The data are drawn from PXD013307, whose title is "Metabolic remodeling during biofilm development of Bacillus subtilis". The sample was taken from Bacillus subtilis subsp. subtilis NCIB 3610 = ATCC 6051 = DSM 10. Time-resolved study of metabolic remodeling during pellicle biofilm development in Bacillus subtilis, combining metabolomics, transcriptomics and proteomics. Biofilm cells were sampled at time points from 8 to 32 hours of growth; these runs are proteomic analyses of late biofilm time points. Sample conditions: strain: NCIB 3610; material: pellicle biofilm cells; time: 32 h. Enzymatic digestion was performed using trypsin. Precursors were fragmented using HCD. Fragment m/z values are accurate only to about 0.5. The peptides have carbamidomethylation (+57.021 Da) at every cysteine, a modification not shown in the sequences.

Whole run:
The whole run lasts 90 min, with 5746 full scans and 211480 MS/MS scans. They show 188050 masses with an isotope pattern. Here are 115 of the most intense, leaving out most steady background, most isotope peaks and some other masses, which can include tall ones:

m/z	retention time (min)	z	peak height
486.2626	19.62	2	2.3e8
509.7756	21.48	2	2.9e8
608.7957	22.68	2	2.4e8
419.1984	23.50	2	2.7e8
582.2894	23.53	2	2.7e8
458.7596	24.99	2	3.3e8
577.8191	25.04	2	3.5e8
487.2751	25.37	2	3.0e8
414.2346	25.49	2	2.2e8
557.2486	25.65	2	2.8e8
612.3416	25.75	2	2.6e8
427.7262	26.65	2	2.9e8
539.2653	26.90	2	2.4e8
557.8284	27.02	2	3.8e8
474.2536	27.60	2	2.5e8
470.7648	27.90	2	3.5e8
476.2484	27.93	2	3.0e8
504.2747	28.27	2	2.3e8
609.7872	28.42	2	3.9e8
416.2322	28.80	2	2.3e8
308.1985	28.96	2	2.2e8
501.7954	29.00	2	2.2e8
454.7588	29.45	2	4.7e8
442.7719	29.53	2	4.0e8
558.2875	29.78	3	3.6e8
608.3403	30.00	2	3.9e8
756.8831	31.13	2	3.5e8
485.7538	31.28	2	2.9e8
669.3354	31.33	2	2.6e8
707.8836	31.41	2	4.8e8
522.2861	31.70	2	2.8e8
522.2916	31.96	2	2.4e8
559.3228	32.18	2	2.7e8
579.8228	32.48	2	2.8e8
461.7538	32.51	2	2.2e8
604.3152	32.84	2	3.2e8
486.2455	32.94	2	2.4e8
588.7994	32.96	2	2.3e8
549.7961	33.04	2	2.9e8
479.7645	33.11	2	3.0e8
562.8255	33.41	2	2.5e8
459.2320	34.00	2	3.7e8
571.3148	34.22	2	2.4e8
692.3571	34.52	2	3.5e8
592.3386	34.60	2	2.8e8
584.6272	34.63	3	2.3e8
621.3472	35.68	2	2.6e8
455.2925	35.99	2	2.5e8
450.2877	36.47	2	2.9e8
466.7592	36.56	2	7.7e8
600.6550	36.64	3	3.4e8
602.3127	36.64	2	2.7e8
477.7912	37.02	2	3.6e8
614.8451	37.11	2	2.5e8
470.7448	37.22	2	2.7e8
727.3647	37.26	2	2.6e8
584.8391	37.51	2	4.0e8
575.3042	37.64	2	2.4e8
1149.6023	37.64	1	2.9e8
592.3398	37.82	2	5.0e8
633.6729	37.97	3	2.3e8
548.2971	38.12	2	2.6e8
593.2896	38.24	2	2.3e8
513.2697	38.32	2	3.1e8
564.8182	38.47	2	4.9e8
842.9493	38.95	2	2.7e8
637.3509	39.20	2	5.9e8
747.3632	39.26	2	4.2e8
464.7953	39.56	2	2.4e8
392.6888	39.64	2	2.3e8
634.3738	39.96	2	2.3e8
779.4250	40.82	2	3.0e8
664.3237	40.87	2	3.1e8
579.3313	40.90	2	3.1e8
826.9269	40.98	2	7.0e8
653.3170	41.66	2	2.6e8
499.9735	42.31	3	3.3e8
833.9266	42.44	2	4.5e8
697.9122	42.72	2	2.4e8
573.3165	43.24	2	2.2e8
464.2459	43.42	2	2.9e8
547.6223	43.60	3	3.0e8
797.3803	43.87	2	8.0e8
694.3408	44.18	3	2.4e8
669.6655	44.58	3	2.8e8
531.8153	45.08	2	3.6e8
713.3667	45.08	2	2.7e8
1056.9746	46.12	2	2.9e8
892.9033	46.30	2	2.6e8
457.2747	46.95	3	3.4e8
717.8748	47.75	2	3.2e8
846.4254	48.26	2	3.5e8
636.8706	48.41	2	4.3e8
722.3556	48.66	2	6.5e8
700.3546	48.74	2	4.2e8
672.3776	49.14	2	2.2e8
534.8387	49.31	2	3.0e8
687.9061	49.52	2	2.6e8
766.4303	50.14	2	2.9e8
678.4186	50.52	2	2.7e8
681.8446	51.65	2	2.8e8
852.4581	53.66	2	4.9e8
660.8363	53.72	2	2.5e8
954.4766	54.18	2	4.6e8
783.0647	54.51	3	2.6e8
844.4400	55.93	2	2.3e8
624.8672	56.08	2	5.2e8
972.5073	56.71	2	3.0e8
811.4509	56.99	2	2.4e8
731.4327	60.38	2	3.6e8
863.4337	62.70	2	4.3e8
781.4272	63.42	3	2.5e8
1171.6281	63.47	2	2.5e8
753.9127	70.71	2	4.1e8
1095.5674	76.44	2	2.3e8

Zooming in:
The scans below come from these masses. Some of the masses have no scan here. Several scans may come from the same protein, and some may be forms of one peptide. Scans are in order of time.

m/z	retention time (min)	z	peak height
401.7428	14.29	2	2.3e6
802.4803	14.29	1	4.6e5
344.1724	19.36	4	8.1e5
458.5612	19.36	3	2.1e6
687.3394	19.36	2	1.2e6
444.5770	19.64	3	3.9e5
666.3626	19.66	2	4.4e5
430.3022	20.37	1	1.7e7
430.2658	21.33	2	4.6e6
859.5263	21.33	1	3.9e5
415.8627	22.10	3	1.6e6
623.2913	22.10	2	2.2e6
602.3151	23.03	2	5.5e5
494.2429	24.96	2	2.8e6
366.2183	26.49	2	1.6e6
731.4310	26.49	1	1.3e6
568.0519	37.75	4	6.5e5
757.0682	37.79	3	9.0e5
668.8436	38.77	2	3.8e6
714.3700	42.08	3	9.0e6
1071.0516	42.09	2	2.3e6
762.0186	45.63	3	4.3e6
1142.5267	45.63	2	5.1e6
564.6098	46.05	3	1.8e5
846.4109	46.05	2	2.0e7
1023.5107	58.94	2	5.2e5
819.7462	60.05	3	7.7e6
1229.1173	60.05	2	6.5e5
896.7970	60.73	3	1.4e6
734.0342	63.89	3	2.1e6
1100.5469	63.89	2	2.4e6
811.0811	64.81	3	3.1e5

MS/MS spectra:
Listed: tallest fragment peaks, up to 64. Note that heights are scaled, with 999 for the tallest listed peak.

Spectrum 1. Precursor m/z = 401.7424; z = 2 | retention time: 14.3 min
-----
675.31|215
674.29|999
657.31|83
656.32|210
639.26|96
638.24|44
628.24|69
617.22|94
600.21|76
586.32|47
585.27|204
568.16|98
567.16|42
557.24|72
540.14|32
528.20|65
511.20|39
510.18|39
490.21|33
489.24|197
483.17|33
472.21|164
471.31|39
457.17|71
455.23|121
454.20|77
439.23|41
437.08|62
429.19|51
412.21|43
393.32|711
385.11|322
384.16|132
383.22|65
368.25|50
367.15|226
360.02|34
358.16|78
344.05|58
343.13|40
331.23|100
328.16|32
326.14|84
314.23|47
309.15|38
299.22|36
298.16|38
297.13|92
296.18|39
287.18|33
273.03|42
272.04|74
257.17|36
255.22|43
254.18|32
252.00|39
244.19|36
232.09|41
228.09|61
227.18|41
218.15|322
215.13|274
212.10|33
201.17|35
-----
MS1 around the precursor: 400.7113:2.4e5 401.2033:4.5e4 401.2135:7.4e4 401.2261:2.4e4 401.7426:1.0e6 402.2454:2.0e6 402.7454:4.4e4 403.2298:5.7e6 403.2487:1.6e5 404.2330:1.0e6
Suggested sequence: KGQSALAK
Estimated probability: 0.99
Identified fragments:
218.15,y2
296.18,b3-H2O
297.13,b3-NH3
331.23,y3
383.22,b4-H2O
384.16,b4-NH3
454.20,b5-H2O
455.23,b5-NH3
472.21,b5
489.24,y5
490.21,y5+i
568.16,b6-NH3
585.27,b6
586.32,b6+i
617.22,y6
639.26,b7-NH3
656.32,b7
674.29,y7
675.31,y7+i

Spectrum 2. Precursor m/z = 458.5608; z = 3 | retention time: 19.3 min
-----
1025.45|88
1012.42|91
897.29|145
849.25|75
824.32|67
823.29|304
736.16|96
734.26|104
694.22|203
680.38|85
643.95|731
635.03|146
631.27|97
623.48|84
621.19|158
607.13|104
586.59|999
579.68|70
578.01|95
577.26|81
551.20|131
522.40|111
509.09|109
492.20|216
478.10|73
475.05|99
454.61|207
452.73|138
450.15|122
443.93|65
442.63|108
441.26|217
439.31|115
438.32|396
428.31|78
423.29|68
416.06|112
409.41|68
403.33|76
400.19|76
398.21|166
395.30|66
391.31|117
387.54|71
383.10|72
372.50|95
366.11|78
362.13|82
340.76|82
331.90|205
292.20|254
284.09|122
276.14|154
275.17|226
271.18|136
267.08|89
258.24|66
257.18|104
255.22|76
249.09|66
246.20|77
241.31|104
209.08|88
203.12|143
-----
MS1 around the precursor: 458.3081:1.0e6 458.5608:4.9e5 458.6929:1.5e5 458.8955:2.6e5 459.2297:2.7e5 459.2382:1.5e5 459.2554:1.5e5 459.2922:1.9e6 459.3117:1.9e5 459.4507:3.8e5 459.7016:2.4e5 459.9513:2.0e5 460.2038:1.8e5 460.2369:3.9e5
Suggested sequence: SDGRYDEIYKK
Estimated probability: 0.99
Identified fragments:
203.12,b2
257.18,y2-H2O
275.17,y2
340.76,y5^2
372.50,y8^3
391.31,y9^3
398.21,y6^2 or b4-H2O
403.33,b7-H2O^2
416.06,b4
438.32,y3
439.31,y3+i
452.73,parent-H2O^3
551.20,y4
586.59,y9^2
643.95,y10^2
680.38,y5
694.22,b6
823.29,b7
824.32,b7+i

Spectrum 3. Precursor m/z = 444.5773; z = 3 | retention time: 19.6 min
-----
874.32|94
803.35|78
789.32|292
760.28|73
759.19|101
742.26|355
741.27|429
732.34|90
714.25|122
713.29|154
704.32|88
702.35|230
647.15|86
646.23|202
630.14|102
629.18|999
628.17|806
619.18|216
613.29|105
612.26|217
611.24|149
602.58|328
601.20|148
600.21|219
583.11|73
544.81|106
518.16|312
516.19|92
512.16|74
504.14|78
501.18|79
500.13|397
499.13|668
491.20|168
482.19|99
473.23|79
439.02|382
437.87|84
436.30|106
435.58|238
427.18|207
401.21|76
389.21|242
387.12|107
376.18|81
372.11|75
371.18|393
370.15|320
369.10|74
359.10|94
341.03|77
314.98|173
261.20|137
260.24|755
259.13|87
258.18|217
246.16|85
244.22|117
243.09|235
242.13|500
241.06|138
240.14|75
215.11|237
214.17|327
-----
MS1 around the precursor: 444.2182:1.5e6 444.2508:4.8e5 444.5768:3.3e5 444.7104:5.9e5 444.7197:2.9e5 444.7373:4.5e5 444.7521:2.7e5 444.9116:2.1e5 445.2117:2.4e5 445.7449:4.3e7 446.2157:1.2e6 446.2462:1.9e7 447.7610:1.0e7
Suggested sequence: KDTLAAIKDNDK
Estimated probability: 0.99
Identified fragments:
246.16,y4^2
376.18,y3
437.87,y8^2
473.23,y4-H2O
491.20,y4
512.16,b5-NH3
544.81,y10^2
600.21,b6
602.58,y11^2
619.18,y5
713.29,b7
732.34,y6
803.35,y7
874.32,y8

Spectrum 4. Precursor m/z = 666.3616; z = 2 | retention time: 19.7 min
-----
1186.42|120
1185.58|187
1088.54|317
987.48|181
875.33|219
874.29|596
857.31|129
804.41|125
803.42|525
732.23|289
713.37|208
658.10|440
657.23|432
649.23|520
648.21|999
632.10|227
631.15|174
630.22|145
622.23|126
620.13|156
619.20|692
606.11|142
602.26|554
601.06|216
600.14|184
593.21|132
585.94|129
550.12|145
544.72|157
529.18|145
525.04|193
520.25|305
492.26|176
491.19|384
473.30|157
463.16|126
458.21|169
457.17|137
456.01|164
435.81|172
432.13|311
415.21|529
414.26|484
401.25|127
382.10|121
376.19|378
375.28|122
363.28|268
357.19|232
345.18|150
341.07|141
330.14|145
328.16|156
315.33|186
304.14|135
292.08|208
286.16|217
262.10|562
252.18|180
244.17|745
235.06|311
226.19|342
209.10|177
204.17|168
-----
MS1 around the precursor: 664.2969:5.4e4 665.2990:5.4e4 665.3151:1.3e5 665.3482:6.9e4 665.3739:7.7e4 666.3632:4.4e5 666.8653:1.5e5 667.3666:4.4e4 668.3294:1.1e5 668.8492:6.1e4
The same neutral mass as scan 3, at another charge and at about the same time. Recurring here: that scan's b7, y3, y4, y5, y6, y7, y8 and y10^2.
Suggested sequence: KDTLAAIKDNDK
Estimated probability: 0.99
Identified fragments:
244.17,b2
262.10,y2
328.16,b3-NH3
345.18,b3
376.19,y3
458.21,b4
491.19,y4
529.18,b5
544.72,y10^2
602.26,y11^2 or y5-NH3
619.20,y5
620.13,y5+i
657.23,parent-H2O^2
713.37,b7
732.23,y6
803.42,y7
804.41,y7+i
874.29,y8
875.33,y8+i
987.48,y9
1088.54,y10
1185.58,b11
1186.42,b11+i

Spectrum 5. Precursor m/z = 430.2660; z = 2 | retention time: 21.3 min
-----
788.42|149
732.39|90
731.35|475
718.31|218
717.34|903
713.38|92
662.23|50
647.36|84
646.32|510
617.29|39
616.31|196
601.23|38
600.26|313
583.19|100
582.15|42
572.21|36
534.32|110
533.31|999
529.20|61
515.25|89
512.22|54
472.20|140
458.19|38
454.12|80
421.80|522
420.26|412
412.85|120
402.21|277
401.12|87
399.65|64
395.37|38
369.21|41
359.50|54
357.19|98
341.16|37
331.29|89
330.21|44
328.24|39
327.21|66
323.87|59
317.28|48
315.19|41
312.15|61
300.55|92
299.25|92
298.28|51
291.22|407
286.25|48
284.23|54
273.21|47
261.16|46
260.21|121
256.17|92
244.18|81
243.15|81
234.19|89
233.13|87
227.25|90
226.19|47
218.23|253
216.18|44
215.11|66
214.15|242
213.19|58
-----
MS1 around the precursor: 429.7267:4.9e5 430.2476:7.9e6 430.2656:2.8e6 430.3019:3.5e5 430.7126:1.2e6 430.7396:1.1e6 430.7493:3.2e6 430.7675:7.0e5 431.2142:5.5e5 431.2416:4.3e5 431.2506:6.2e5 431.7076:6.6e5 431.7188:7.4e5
Relative to scan 4, this peptide measures about 472.19 Da lighter. The peaks in common include that scan's b2, b4, b5 and b7. Moved by the same mass: scan 4's y6 to 260.21 (y2 here), y7 to 331.29 (y3 here), y8 to 402.21 (y4 here), y9 to 515.25 (y5 here), y10 to 616.31 (y6 here).
Suggested sequence: KDTLAAIK
Estimated probability: 0.99
Identified fragments:
226.19,b2-H2O
243.15,y2-NH3
244.18,b2
260.21,y2
327.21,b3-H2O
331.29,y3
357.19,b7^2 or y7-H2O^2
402.21,y4
458.19,b4
512.22,b5-NH3
515.25,y5
529.20,b5
583.19,b6-NH3
600.26,b6
601.23,b6+i
616.31,y6
617.29,y6+i
713.38,b7
731.35,y7
732.39,y7+i

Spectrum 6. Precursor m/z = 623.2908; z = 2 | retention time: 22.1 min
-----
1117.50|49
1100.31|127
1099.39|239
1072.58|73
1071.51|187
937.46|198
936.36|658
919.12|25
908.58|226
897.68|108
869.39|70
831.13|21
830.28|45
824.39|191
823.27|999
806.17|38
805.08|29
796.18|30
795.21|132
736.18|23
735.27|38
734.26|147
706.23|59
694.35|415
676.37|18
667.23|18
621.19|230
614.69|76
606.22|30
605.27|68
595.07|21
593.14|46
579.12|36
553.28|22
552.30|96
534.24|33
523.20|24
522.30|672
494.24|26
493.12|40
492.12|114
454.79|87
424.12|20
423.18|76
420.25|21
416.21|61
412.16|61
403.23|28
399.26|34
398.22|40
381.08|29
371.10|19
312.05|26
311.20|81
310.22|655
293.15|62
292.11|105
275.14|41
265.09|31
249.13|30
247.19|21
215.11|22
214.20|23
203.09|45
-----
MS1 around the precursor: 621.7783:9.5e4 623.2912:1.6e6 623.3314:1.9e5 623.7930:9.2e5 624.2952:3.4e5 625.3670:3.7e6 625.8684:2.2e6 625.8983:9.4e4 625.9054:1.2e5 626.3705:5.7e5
Compared with scan 2, the neutral mass is about 128.09 Da lighter. Shared peaks include scan 2's b2, b4, b6 and b7. Moved by the same mass, divided by the ion's charge: that scan's y3 to 310.22 (y2 here), y4 to 423.18 (y3 here), y5 to 552.30 (y4 here), y9^2 to 522.30 (y8^2 here).
Suggested sequence: SDGRYDEIYK
Estimated probability: 0.99
Identified fragments:
203.09,b2
292.11,y2-H2O
310.22,y2
398.22,b4-H2O
416.21,b4
423.18,y3
424.12,y3+i
522.30,y8^2
534.24,y4-H2O
552.30,y4
553.28,y4+i
579.12,b5
676.37,b6-H2O
694.35,b6
795.21,a7
806.17,b7-NH3
823.27,b7
824.39,b7+i
830.28,y6
831.13,y6+i
936.36,b8
937.46,b8+i
1071.51,a9
1099.39,b9
1100.31,b9+i

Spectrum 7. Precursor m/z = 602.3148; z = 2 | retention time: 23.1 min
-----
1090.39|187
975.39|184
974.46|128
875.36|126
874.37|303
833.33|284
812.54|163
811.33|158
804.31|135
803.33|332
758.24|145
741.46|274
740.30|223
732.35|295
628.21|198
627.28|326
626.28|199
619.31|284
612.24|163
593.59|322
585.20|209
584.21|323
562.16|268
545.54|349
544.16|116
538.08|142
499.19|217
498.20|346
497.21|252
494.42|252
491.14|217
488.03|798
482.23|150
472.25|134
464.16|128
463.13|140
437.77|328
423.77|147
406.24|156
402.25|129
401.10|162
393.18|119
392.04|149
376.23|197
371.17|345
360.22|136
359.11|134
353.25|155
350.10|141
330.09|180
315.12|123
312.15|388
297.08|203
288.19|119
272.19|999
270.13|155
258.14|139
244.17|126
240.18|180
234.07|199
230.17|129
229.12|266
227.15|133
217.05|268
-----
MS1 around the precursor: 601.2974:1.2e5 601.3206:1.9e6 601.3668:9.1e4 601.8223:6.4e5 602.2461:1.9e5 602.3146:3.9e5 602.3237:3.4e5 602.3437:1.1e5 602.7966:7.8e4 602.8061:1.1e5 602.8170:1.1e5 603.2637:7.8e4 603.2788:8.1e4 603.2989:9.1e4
Compared with scan 4, this peptide measures about 128.09 Da lighter. Recurring here: that scan's y3, y4, y5, y6, y7 and y8. Moved by the same mass: that scan's b3 to 217.05 (b2 here), b4 to 330.09 (b3 here), b5 to 401.10 (b4 here).
Suggested sequence: DTLAAIKDNDK
Estimated probability: 0.99
Identified fragments:
217.05,b2
312.15,b3-H2O
330.09,b3
359.11,y3-NH3
376.23,y3
401.10,b4
437.77,y8^2
472.25,b5
491.14,y4
494.42,y9^2
593.59,parent-H2O^2
619.31,y5
732.35,y6
803.33,y7
804.31,y7+i
811.33,b8-NH3
874.37,y8
875.36,y8+i

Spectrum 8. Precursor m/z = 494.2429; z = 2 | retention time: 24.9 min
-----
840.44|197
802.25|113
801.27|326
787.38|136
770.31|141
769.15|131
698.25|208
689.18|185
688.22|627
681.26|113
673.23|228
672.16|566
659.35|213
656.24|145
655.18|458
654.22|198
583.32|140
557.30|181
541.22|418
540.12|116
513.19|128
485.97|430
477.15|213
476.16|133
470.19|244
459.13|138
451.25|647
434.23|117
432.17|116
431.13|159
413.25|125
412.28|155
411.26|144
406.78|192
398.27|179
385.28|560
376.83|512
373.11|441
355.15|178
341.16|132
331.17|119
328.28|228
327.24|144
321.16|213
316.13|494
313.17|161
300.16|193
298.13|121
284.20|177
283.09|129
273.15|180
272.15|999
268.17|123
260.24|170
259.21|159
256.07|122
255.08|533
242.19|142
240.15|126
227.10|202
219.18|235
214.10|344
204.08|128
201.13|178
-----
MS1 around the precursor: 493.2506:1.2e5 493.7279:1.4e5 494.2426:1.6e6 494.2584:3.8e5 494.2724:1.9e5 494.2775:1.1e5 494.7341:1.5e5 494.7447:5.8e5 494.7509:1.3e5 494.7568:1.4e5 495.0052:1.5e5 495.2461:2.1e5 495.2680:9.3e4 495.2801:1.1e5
Suggested sequence: WIKEDPAE
Estimated probability: 0.99
Identified fragments:
219.18,y2
272.15,a2
298.13,y3-H2O
300.16,b2
316.13,y3
385.28,b6^2
411.26,b3-NH3
431.13,y4
557.30,b4
654.22,b5-H2O
672.16,b5
673.23,b5+i
688.22,y6
689.18,y6+i
801.27,y7
802.25,y7+i
840.44,b7

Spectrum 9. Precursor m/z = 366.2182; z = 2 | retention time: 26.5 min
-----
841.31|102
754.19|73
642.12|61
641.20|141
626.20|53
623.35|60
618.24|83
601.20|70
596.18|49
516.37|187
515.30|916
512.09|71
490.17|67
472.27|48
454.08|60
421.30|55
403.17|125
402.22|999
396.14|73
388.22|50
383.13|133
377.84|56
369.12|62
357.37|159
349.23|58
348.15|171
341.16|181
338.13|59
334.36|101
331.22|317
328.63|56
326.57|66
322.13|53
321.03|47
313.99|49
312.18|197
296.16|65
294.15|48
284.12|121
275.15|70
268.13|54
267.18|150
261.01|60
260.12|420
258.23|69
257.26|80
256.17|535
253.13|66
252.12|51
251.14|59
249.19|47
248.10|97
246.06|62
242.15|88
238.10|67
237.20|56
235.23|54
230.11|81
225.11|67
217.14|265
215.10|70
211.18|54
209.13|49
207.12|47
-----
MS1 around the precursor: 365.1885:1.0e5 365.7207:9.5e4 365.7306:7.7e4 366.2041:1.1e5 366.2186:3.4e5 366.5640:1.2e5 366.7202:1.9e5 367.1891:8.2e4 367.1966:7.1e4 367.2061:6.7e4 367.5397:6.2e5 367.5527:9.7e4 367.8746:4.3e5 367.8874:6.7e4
Compared with scan 5, this peptide measures about 128.10 Da lighter. The peaks in common include scan 5's y2, y3, y4 and y5. Shifted by that mass: that scan's b6 to 472.27 (b5 here).
Suggested sequence: DTLAAIK
Estimated probability: 0.95
Identified fragments:
217.14,b2
242.15,y2-H2O
260.12,y2
312.18,b3-H2O
331.22,y3
357.37,parent-H2O^2
383.13,b4-H2O
402.22,y4
403.17,y4+i
472.27,b5
515.30,y5
516.37,y5+i

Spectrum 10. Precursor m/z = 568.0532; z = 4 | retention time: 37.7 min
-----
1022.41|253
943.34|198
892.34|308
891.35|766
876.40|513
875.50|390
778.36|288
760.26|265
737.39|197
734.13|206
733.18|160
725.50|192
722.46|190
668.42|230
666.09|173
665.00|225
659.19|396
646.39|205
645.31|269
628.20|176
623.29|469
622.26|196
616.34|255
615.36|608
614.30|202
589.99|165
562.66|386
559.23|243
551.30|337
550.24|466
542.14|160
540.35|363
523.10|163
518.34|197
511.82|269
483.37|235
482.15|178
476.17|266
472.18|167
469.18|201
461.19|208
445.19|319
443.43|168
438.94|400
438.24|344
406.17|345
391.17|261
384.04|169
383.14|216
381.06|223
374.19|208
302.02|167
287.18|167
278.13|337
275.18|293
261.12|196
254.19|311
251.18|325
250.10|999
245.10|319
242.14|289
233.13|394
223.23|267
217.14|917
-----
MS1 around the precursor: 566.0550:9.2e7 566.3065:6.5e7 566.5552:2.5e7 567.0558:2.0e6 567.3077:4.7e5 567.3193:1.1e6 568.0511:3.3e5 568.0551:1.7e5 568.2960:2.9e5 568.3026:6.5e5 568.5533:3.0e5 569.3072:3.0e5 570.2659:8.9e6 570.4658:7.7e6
Suggested sequence: NYQLTGKPFTDEPYGIAVKK
Estimated probability: 0.99
Identified fragments:
223.23,y4^2
250.10,a2
275.18,y2
278.13,b2
374.19,y3
406.17,b3
438.24,y8^2
445.19,y4
540.35,y5-H2O
615.36,y6
616.34,y6+i
622.26,y17^3
665.00,y18^3
733.18,y13^2
737.39,b13-H2O^2
778.36,y7
875.50,y8
876.40,y16^2

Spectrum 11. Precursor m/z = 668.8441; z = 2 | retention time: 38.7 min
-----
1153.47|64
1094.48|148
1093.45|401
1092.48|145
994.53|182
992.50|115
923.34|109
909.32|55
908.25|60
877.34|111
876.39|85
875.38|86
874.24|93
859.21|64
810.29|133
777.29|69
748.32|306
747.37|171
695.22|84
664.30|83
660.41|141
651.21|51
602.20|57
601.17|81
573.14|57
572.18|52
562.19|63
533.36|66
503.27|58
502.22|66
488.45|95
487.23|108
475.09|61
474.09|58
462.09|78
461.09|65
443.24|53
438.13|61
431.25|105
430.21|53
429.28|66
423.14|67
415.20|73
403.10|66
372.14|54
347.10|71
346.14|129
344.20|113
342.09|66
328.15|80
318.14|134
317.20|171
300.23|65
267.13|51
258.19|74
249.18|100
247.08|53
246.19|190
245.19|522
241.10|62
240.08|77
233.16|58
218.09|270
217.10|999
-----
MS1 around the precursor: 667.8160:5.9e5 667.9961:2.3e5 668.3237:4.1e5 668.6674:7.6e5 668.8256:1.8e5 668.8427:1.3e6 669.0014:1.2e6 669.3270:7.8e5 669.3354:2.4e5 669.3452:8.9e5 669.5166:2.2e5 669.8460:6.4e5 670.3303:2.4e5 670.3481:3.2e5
Suggested sequence: PFTDEPYGIAVK
Estimated probability: 0.99
Identified fragments:
217.10,a2
245.19,b2
246.19,y2
300.23,y3-NH3
317.20,y3
328.15,b3-H2O
346.14,b3
443.24,b4-H2O
461.09,b4
487.23,y5
562.19,a5
572.18,b5-H2O
747.37,y7
1092.48,y10

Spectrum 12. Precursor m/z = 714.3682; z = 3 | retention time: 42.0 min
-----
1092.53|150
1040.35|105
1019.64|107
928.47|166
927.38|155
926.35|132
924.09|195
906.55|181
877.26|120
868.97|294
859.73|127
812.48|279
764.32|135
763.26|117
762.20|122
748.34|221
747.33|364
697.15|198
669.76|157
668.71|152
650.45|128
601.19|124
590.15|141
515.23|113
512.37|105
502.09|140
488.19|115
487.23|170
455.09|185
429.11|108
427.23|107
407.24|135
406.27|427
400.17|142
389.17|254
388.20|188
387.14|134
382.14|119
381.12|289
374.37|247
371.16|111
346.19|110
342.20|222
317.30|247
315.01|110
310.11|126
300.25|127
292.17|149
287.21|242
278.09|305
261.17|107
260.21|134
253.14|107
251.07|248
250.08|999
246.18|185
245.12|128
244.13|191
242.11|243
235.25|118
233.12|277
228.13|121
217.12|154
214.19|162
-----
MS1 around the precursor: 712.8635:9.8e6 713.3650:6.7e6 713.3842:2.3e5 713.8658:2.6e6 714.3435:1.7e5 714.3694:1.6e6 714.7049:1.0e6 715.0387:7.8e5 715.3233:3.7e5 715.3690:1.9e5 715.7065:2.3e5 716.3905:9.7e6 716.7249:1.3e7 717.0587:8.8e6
Relative to scan 10, this peptide measures about 128.10 Da lighter. Shared peaks include scan 10's b2 and b3. Moved by the same mass: that scan's y3 to 246.18 (y2 here), y4 to 317.30 (y3 here), y6 to 487.23 (y5 here), y7 to 650.45 (y6 here), y8 to 747.33 (y7 here).
Suggested sequence: NYQLTGKPFTDEPYGIAVK
Estimated probability: 0.99
Identified fragments:
228.13,y2-H2O
246.18,y2
250.08,a2
278.09,b2
317.30,y3
374.37,y7^2
388.20,b3-H2O
389.17,b3-NH3
406.27,b3
407.24,b3+i
487.23,y5
650.45,y6
747.33,y7
748.34,y7+i
1092.53,y10

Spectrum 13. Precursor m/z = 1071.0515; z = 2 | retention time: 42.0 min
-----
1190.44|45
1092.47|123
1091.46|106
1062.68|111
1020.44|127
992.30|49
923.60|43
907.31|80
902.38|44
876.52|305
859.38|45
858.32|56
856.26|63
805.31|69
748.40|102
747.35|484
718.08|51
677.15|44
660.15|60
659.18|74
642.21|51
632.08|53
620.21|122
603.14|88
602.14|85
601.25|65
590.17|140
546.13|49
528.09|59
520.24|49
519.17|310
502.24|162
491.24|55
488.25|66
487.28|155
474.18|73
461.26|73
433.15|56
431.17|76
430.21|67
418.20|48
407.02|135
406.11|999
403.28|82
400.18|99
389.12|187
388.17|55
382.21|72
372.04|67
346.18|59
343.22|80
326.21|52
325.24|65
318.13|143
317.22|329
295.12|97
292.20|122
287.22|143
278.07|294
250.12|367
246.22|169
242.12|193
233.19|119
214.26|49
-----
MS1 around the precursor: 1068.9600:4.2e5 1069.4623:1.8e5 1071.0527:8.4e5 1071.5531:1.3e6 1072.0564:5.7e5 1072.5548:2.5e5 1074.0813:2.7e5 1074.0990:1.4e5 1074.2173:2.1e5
The same neutral mass as scan 12, at another charge and at about the same time. The peaks in common include scan 12's b2, b3, y2, y3, y5, y7 and y10.
Suggested sequence: NYQLTGKPFTDEPYGIAVK
Estimated probability: 0.99
Identified fragments:
246.22,y2
250.12,a2
278.07,b2
317.22,y3
388.17,b3-H2O
389.12,b3-NH3
406.11,b3
407.02,b3+i
430.21,y4
487.28,y5
488.25,y5+i
491.24,a4
502.24,b4-NH3
519.17,b4
520.24,b4+i
602.14,b5-H2O
603.14,b5-NH3
620.21,b5
659.18,b6-H2O
677.15,b6
747.35,y7
748.40,y7+i
805.31,b7
876.52,y8
902.38,b8
1092.47,y10

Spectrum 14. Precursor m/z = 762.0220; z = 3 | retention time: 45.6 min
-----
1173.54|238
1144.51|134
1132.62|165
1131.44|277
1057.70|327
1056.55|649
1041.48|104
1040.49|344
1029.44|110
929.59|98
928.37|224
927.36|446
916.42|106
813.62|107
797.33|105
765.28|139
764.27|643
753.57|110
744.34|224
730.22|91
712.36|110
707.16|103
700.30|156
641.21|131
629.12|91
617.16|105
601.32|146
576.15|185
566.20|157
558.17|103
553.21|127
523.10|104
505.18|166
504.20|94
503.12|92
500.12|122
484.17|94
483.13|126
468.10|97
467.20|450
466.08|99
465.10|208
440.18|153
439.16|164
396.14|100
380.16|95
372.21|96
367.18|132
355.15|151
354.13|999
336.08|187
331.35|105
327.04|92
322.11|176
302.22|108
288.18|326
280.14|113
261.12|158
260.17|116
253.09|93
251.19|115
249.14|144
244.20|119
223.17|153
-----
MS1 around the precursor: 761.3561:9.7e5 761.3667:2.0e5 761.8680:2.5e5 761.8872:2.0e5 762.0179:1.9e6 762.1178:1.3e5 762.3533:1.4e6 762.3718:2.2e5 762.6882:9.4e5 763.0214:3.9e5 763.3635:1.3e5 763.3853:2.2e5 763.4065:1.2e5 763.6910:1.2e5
Suggested sequence: SGQGDALTTDNAILYGMADENK
Estimated probability: 0.90
Identified fragments:
253.09,y4^2
261.12,y2
354.13,y6^2
505.18,y4
566.20,b12^2
576.15,y5
707.16,y6
730.22,b8
764.27,y7
765.28,y7+i
927.36,y8
1040.49,y9
1041.48,y9+i
1131.44,b12
1132.62,b12+i

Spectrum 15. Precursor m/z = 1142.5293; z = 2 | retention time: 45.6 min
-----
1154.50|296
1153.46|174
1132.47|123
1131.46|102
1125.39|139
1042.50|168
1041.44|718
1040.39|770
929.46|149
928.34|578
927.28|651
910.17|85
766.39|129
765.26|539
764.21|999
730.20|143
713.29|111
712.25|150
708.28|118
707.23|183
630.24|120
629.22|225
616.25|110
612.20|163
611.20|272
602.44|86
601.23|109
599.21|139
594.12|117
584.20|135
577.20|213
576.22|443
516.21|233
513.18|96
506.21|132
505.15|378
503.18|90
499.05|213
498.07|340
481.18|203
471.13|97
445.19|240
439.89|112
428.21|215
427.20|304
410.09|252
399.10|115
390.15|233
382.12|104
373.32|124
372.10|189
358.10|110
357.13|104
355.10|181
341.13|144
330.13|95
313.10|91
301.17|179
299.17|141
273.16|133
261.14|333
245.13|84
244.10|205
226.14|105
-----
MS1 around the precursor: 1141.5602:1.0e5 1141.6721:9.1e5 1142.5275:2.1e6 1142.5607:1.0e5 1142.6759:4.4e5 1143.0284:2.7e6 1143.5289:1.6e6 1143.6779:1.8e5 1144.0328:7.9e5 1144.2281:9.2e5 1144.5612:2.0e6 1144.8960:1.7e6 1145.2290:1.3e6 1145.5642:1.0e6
Same neutral mass as scan 14, at another charge and at about the same time. The peaks in common include scan 14's b12, y2, y4, y5, y6, y7, y8 and y9.
Suggested sequence: SGQGDALTTDNAILYGMADENK
Estimated probability: 0.99
Identified fragments:
244.10,y2-NH3
261.14,y2
273.16,b3
313.10,b4-NH3
330.13,b4
372.10,y3-H2O
390.15,y3
445.19,b5
498.07,b6-H2O
505.15,y4
506.21,y4+i
516.21,b6
576.22,y5
577.20,y5+i
601.23,a7
611.20,b7-H2O
629.22,b7
630.24,b7+i
707.23,y6
712.25,b8-H2O
730.20,b8
764.21,y7
765.26,y7+i
927.28,y8
1040.39,y9
1131.46,b12
1153.46,y10

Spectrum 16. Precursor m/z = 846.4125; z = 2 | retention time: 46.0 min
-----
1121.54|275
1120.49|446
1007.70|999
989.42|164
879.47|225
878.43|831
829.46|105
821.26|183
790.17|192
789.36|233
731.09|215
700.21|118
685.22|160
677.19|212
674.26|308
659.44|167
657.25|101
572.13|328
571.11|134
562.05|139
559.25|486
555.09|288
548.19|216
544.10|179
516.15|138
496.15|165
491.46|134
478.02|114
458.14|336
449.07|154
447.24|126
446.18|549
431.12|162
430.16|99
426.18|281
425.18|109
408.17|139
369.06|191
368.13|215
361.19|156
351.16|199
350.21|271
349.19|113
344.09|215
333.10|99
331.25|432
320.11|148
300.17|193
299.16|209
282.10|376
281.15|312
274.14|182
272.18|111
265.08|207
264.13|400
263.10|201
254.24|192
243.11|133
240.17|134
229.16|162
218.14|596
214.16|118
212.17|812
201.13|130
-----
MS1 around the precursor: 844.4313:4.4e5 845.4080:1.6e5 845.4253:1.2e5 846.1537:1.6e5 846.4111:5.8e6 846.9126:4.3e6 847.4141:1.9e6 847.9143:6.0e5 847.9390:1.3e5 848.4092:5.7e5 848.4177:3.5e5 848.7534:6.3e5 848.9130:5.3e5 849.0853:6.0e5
Suggested sequence: NPSSGEIEGFDIDIAK
Estimated probability: 0.99
Identified fragments:
212.17,b2
218.14,y2
281.15,b3-H2O
282.10,b3-NH3
299.16,b3
331.25,y3
368.13,b4-H2O
425.18,b5-H2O
426.18,b5-NH3
446.18,y4
447.24,y4+i
544.10,a6
555.09,b6-NH3
559.25,y5
572.13,b6
657.25,a7 or y6-NH3
674.26,y6
685.22,b7
789.36,y15^2
821.26,y7
878.43,y8
879.47,y8+i
989.42,y9-H2O
1120.49,y10
1121.54,y10+i

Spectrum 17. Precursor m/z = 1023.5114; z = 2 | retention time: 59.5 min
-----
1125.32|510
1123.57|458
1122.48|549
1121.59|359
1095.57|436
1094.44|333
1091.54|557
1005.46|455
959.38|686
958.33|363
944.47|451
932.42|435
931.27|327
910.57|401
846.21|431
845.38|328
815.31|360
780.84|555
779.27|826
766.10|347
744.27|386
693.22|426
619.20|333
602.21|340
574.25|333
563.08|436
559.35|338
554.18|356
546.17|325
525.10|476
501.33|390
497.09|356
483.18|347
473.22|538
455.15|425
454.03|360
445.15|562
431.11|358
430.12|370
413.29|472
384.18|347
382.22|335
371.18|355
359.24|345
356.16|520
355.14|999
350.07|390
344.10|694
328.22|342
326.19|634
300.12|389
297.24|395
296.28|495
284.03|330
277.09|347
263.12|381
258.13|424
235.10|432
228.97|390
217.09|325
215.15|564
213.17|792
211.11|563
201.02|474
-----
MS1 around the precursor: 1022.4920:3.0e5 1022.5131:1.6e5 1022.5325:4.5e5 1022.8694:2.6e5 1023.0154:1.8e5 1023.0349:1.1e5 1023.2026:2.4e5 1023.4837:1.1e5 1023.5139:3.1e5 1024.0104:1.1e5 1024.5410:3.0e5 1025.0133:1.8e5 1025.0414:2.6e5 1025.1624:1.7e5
Suggested sequence: EVDFSDVYFEAGQSLLVK
Estimated probability: 0.99
Identified fragments:
201.02,a2
211.11,b2-H2O
228.97,b2
344.10,b3
359.24,y3
559.35,y5
693.22,b6
744.27,y7
815.31,y8
944.47,y9
1091.54,y10

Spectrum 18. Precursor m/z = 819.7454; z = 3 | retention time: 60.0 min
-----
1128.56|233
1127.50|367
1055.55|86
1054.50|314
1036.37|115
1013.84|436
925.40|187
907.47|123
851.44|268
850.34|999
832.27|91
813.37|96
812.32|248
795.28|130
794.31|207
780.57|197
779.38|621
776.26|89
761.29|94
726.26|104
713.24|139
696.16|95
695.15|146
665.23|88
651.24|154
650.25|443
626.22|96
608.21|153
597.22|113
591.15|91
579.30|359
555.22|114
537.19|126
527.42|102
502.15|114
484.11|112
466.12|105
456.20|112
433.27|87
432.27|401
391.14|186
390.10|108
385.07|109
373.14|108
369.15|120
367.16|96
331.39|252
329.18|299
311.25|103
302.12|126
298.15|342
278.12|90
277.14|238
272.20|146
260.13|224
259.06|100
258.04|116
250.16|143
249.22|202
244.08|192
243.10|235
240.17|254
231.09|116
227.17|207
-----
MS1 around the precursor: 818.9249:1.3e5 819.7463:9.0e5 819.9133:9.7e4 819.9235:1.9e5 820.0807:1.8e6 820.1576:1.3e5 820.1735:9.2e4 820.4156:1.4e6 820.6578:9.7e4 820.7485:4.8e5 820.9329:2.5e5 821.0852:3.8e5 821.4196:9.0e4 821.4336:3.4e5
Suggested sequence: EKAPEASVLEFENYAEAFTALK
Estimated probability: 0.99
Identified fragments:
243.10,y2-NH3
258.04,b2
260.13,y2
329.18,b3
432.27,y4
433.27,y4+i
537.19,b5-H2O
555.22,b5
579.30,y5
608.21,b6-H2O
626.22,b6
650.25,y6
651.24,y6+i
713.24,b7
779.38,y7
780.57,y7+i
794.31,b8-H2O
795.28,b8-H2O+i
812.32,b8
813.37,b8+i
850.34,y8
851.44,y8+i
907.47,b9-H2O or y16-H2O^2
925.40,b9
1013.84,b18^2
1054.50,b10
1055.55,b10+i
1127.50,y10
1128.56,y10+i

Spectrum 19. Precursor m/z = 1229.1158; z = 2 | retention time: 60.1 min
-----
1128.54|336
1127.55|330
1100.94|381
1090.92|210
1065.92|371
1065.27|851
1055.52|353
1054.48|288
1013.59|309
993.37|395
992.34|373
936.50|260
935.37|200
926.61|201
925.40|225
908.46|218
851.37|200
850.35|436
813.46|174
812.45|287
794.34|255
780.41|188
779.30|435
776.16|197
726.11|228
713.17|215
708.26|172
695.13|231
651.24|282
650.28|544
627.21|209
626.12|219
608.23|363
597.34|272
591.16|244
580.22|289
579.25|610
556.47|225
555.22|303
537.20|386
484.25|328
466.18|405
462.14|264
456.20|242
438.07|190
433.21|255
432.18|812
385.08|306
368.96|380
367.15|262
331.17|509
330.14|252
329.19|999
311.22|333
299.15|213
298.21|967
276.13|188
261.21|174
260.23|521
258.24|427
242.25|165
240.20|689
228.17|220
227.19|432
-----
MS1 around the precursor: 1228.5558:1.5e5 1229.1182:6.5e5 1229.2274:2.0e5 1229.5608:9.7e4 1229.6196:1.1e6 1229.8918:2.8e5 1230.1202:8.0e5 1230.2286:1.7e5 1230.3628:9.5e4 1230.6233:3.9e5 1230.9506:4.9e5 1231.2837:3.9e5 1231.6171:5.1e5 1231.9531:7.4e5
Same neutral mass as scan 18, at another charge and at about the same time. Shared peaks include that scan's b10, y2, y4, y5, y6, y7, y8 and y10.
Suggested sequence: EKAPEASVLEFENYAEAFTALK
Estimated probability: 0.99
Identified fragments:
260.23,y2
329.19,b3
331.17,y3
432.18,y4
433.21,y4+i
537.20,b5-H2O
555.22,b5
579.25,y5
580.22,y5+i
608.23,b6-H2O
626.12,b6
650.28,y6
651.24,y6+i
713.17,b7
779.30,y7
780.41,y7+i
794.34,b8-H2O
812.45,b8
813.46,b8+i
850.35,y8
851.37,y8+i
908.46,b9-NH3
925.40,b9
1013.59,y9 or b18^2
1054.48,b10
1100.94,y20^2
1127.55,y10

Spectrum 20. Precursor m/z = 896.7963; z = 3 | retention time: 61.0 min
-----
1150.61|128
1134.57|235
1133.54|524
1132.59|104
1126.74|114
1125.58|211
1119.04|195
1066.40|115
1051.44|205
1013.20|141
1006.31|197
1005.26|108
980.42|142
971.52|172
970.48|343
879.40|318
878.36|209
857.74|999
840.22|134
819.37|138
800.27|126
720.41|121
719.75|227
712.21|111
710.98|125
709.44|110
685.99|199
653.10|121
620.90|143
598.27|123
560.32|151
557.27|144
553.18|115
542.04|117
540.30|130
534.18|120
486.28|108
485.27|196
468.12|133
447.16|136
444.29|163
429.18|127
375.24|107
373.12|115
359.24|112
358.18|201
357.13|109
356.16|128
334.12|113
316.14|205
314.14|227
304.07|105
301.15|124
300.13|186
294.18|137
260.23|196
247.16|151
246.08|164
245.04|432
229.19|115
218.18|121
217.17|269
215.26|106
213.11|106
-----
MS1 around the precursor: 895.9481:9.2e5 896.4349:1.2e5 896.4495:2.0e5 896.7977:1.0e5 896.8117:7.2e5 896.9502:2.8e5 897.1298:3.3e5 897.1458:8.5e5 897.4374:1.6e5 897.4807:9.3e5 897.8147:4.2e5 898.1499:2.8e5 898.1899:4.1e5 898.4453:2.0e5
Suggested sequence: TRIPMLQNGDIDAIVATMTITEER
Estimated probability: 0.99
Identified fragments:
300.13,b5^2
304.07,y2
468.12,b4
534.18,y4
819.37,b15^2
879.40,y7
980.42,y8
1051.44,y9
1132.59,y10-H2O
1133.54,y10-NH3
1134.57,y10-NH3+i
1150.61,y10

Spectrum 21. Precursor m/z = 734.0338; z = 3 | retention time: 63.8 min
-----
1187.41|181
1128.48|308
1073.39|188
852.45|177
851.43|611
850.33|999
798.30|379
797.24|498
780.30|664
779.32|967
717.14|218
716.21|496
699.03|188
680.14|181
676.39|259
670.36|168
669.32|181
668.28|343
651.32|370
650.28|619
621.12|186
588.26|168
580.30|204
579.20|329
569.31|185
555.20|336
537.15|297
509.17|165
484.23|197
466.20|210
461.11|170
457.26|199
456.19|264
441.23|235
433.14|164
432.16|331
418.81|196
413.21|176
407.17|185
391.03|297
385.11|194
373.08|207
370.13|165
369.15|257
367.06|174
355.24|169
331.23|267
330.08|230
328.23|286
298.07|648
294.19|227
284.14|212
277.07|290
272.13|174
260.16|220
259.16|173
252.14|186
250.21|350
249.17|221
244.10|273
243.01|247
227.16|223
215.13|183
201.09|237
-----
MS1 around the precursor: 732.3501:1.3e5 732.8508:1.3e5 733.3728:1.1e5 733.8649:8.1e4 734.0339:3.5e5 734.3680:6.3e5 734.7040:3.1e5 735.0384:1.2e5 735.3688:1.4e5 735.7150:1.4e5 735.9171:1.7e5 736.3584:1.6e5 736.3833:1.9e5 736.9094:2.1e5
Compared with scan 18, the neutral mass is about 257.13 Da lighter. Recurring here: scan 18's y2, y4, y5, y6, y7 and y8. Shifted by that mass: that scan's b5 to 298.07 (b3 here), b6 to 369.15 (b4 here), b7 to 456.19 (b5 here), b8 to 555.20 (b6 here), b9 to 668.28 (b7 here).
Suggested sequence: APEASVLEFENYAEAFTALK
Estimated probability: 0.99
Identified fragments:
260.16,y2
298.07,b3
331.23,y3
369.15,b4
432.16,y4
456.19,b5
537.15,b6-H2O or b10^2
555.20,b6
579.20,y5
650.28,y6
668.28,b7
669.32,b7+i
779.32,y7
797.24,b8
850.33,y8
851.43,y8+i
1073.39,b10
1187.41,b11

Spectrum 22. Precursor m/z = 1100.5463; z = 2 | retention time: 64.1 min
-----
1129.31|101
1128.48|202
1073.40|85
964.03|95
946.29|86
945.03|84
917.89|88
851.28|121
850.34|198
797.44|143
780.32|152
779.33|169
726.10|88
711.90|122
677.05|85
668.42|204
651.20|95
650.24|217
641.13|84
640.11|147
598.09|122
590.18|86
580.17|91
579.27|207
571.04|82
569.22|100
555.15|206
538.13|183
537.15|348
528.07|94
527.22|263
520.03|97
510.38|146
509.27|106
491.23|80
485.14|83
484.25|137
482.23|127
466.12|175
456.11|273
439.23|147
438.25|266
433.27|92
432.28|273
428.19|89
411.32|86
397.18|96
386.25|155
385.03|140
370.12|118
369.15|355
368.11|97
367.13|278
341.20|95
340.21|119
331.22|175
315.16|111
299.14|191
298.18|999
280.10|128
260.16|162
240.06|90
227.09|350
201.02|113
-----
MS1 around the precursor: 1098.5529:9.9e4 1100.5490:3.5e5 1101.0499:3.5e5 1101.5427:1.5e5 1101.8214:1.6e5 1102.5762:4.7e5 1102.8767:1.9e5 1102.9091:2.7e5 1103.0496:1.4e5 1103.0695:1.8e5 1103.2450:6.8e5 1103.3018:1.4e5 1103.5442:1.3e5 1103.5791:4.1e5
The same neutral mass as scan 21, in a different charge state and at about the same time. Shared peaks include that scan's b7, b8, b10, y2, y3, y4, y5 and y8.
Suggested sequence: APEASVLEFENYAEAFTALK
Estimated probability: 0.99
Identified fragments:
260.16,y2
280.10,b3-H2O
298.18,b3
331.22,y3
369.15,b4
370.12,b4+i
428.19,a5
432.28,y4
433.27,y4+i
456.11,b5
527.22,a6
537.15,b6-H2O
555.15,b6
579.27,y5
580.17,y5+i
650.24,y6 or b7-H2O
668.42,b7
779.33,y7 or b8-H2O
797.44,b8
850.34,y8
851.28,y8+i
1073.40,b10

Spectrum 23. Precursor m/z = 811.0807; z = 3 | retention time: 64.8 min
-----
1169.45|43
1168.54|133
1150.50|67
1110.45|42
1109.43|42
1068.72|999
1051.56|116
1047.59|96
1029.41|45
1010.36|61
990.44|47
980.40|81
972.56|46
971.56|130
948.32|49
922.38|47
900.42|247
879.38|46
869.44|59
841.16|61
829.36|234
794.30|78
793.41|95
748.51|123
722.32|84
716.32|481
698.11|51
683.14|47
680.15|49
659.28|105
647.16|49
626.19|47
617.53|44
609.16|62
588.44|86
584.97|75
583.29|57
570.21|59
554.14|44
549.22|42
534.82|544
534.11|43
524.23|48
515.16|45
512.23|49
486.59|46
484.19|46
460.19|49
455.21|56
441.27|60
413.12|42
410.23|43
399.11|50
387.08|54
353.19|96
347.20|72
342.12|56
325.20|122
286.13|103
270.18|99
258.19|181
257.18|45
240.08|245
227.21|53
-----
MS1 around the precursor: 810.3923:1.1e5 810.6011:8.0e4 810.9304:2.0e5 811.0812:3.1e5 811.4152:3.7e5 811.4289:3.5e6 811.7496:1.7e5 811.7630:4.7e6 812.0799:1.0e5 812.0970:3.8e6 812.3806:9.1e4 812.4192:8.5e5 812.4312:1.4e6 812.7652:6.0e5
Compared with scan 20, the neutral mass is about 257.15 Da lighter. The peaks in common include scan 20's y4, y7, y8 and y9.
Suggested sequence: IPMLQNGDIDAIVATMTITEER
Estimated probability: 0.99
Identified fragments:
286.13,y2-H2O
342.12,b3
455.21,b4
534.11,y4
583.29,b5
584.97,b11^2
659.28,y12-NH3^2 or y12-H2O^2
716.32,y13-H2O^2
748.51,y6
869.44,b8
879.38,y7
980.40,y8
1051.56,y9
1168.54,b11
1169.45,b11+i

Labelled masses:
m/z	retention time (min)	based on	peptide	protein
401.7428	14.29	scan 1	KGQSALAK	glnH
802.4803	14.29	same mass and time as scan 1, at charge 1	KGQSALAK	glnH
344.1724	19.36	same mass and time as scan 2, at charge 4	SDGRYDEIYKK	glnH
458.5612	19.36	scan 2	SDGRYDEIYKK	glnH
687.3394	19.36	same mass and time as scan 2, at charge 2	SDGRYDEIYKK	glnH
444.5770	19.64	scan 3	KDTLAAIKDNDK	glnH
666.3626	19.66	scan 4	KDTLAAIKDNDK	glnH
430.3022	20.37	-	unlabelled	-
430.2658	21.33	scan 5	KDTLAAIK	glnH
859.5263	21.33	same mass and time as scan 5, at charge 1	KDTLAAIK	glnH
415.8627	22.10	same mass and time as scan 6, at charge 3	SDGRYDEIYK	glnH
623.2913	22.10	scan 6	SDGRYDEIYK	glnH
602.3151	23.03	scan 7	DTLAAIKDNDK	glnH
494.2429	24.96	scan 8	WIKEDPAE	glnH
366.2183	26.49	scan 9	DTLAAIK	glnH
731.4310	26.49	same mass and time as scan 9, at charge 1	DTLAAIK	glnH
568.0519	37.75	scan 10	NYQLTGKPFTDEPYGIAVKK	glnH
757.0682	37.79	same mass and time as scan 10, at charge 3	NYQLTGKPFTDEPYGIAVKK	glnH
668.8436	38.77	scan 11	PFTDEPYGIAVK	glnH
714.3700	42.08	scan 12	NYQLTGKPFTDEPYGIAVK	glnH
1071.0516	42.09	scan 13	NYQLTGKPFTDEPYGIAVK	glnH
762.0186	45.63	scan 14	SGQGDALTTDNAILYGMADENK	glnH
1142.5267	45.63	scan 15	SGQGDALTTDNAILYGMADENK	glnH
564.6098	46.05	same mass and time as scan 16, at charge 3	NPSSGEIEGFDIDIAK	glnH
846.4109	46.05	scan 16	NPSSGEIEGFDIDIAK	glnH
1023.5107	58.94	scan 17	EVDFSDVYFEAGQSLLVK	glnH
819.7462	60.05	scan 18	EKAPEASVLEFENYAEAFTALK	glnH
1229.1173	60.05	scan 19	EKAPEASVLEFENYAEAFTALK	glnH
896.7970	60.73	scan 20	TRIPMLQNGDIDAIVATMTITEER	glnH
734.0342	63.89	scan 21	APEASVLEFENYAEAFTALK	glnH
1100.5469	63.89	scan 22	APEASVLEFENYAEAFTALK	glnH
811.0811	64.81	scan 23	IPMLQNGDIDAIVATMTITEER	glnH

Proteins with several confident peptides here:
- Scans 1, 2, 3, 4, 5, 6, 7, 8, 9, 10, 11, 12, 13, 14, 15, 16, 17, 18, 19, 20, 21, 22 and 23: 18 peptides of ABC transporter glutamine-binding protein GlnH (glnH, O34563). These scans cover residues 36-47, 63-78, 100-123, 126-143, 174-244 and 255-273 of its 273 residues.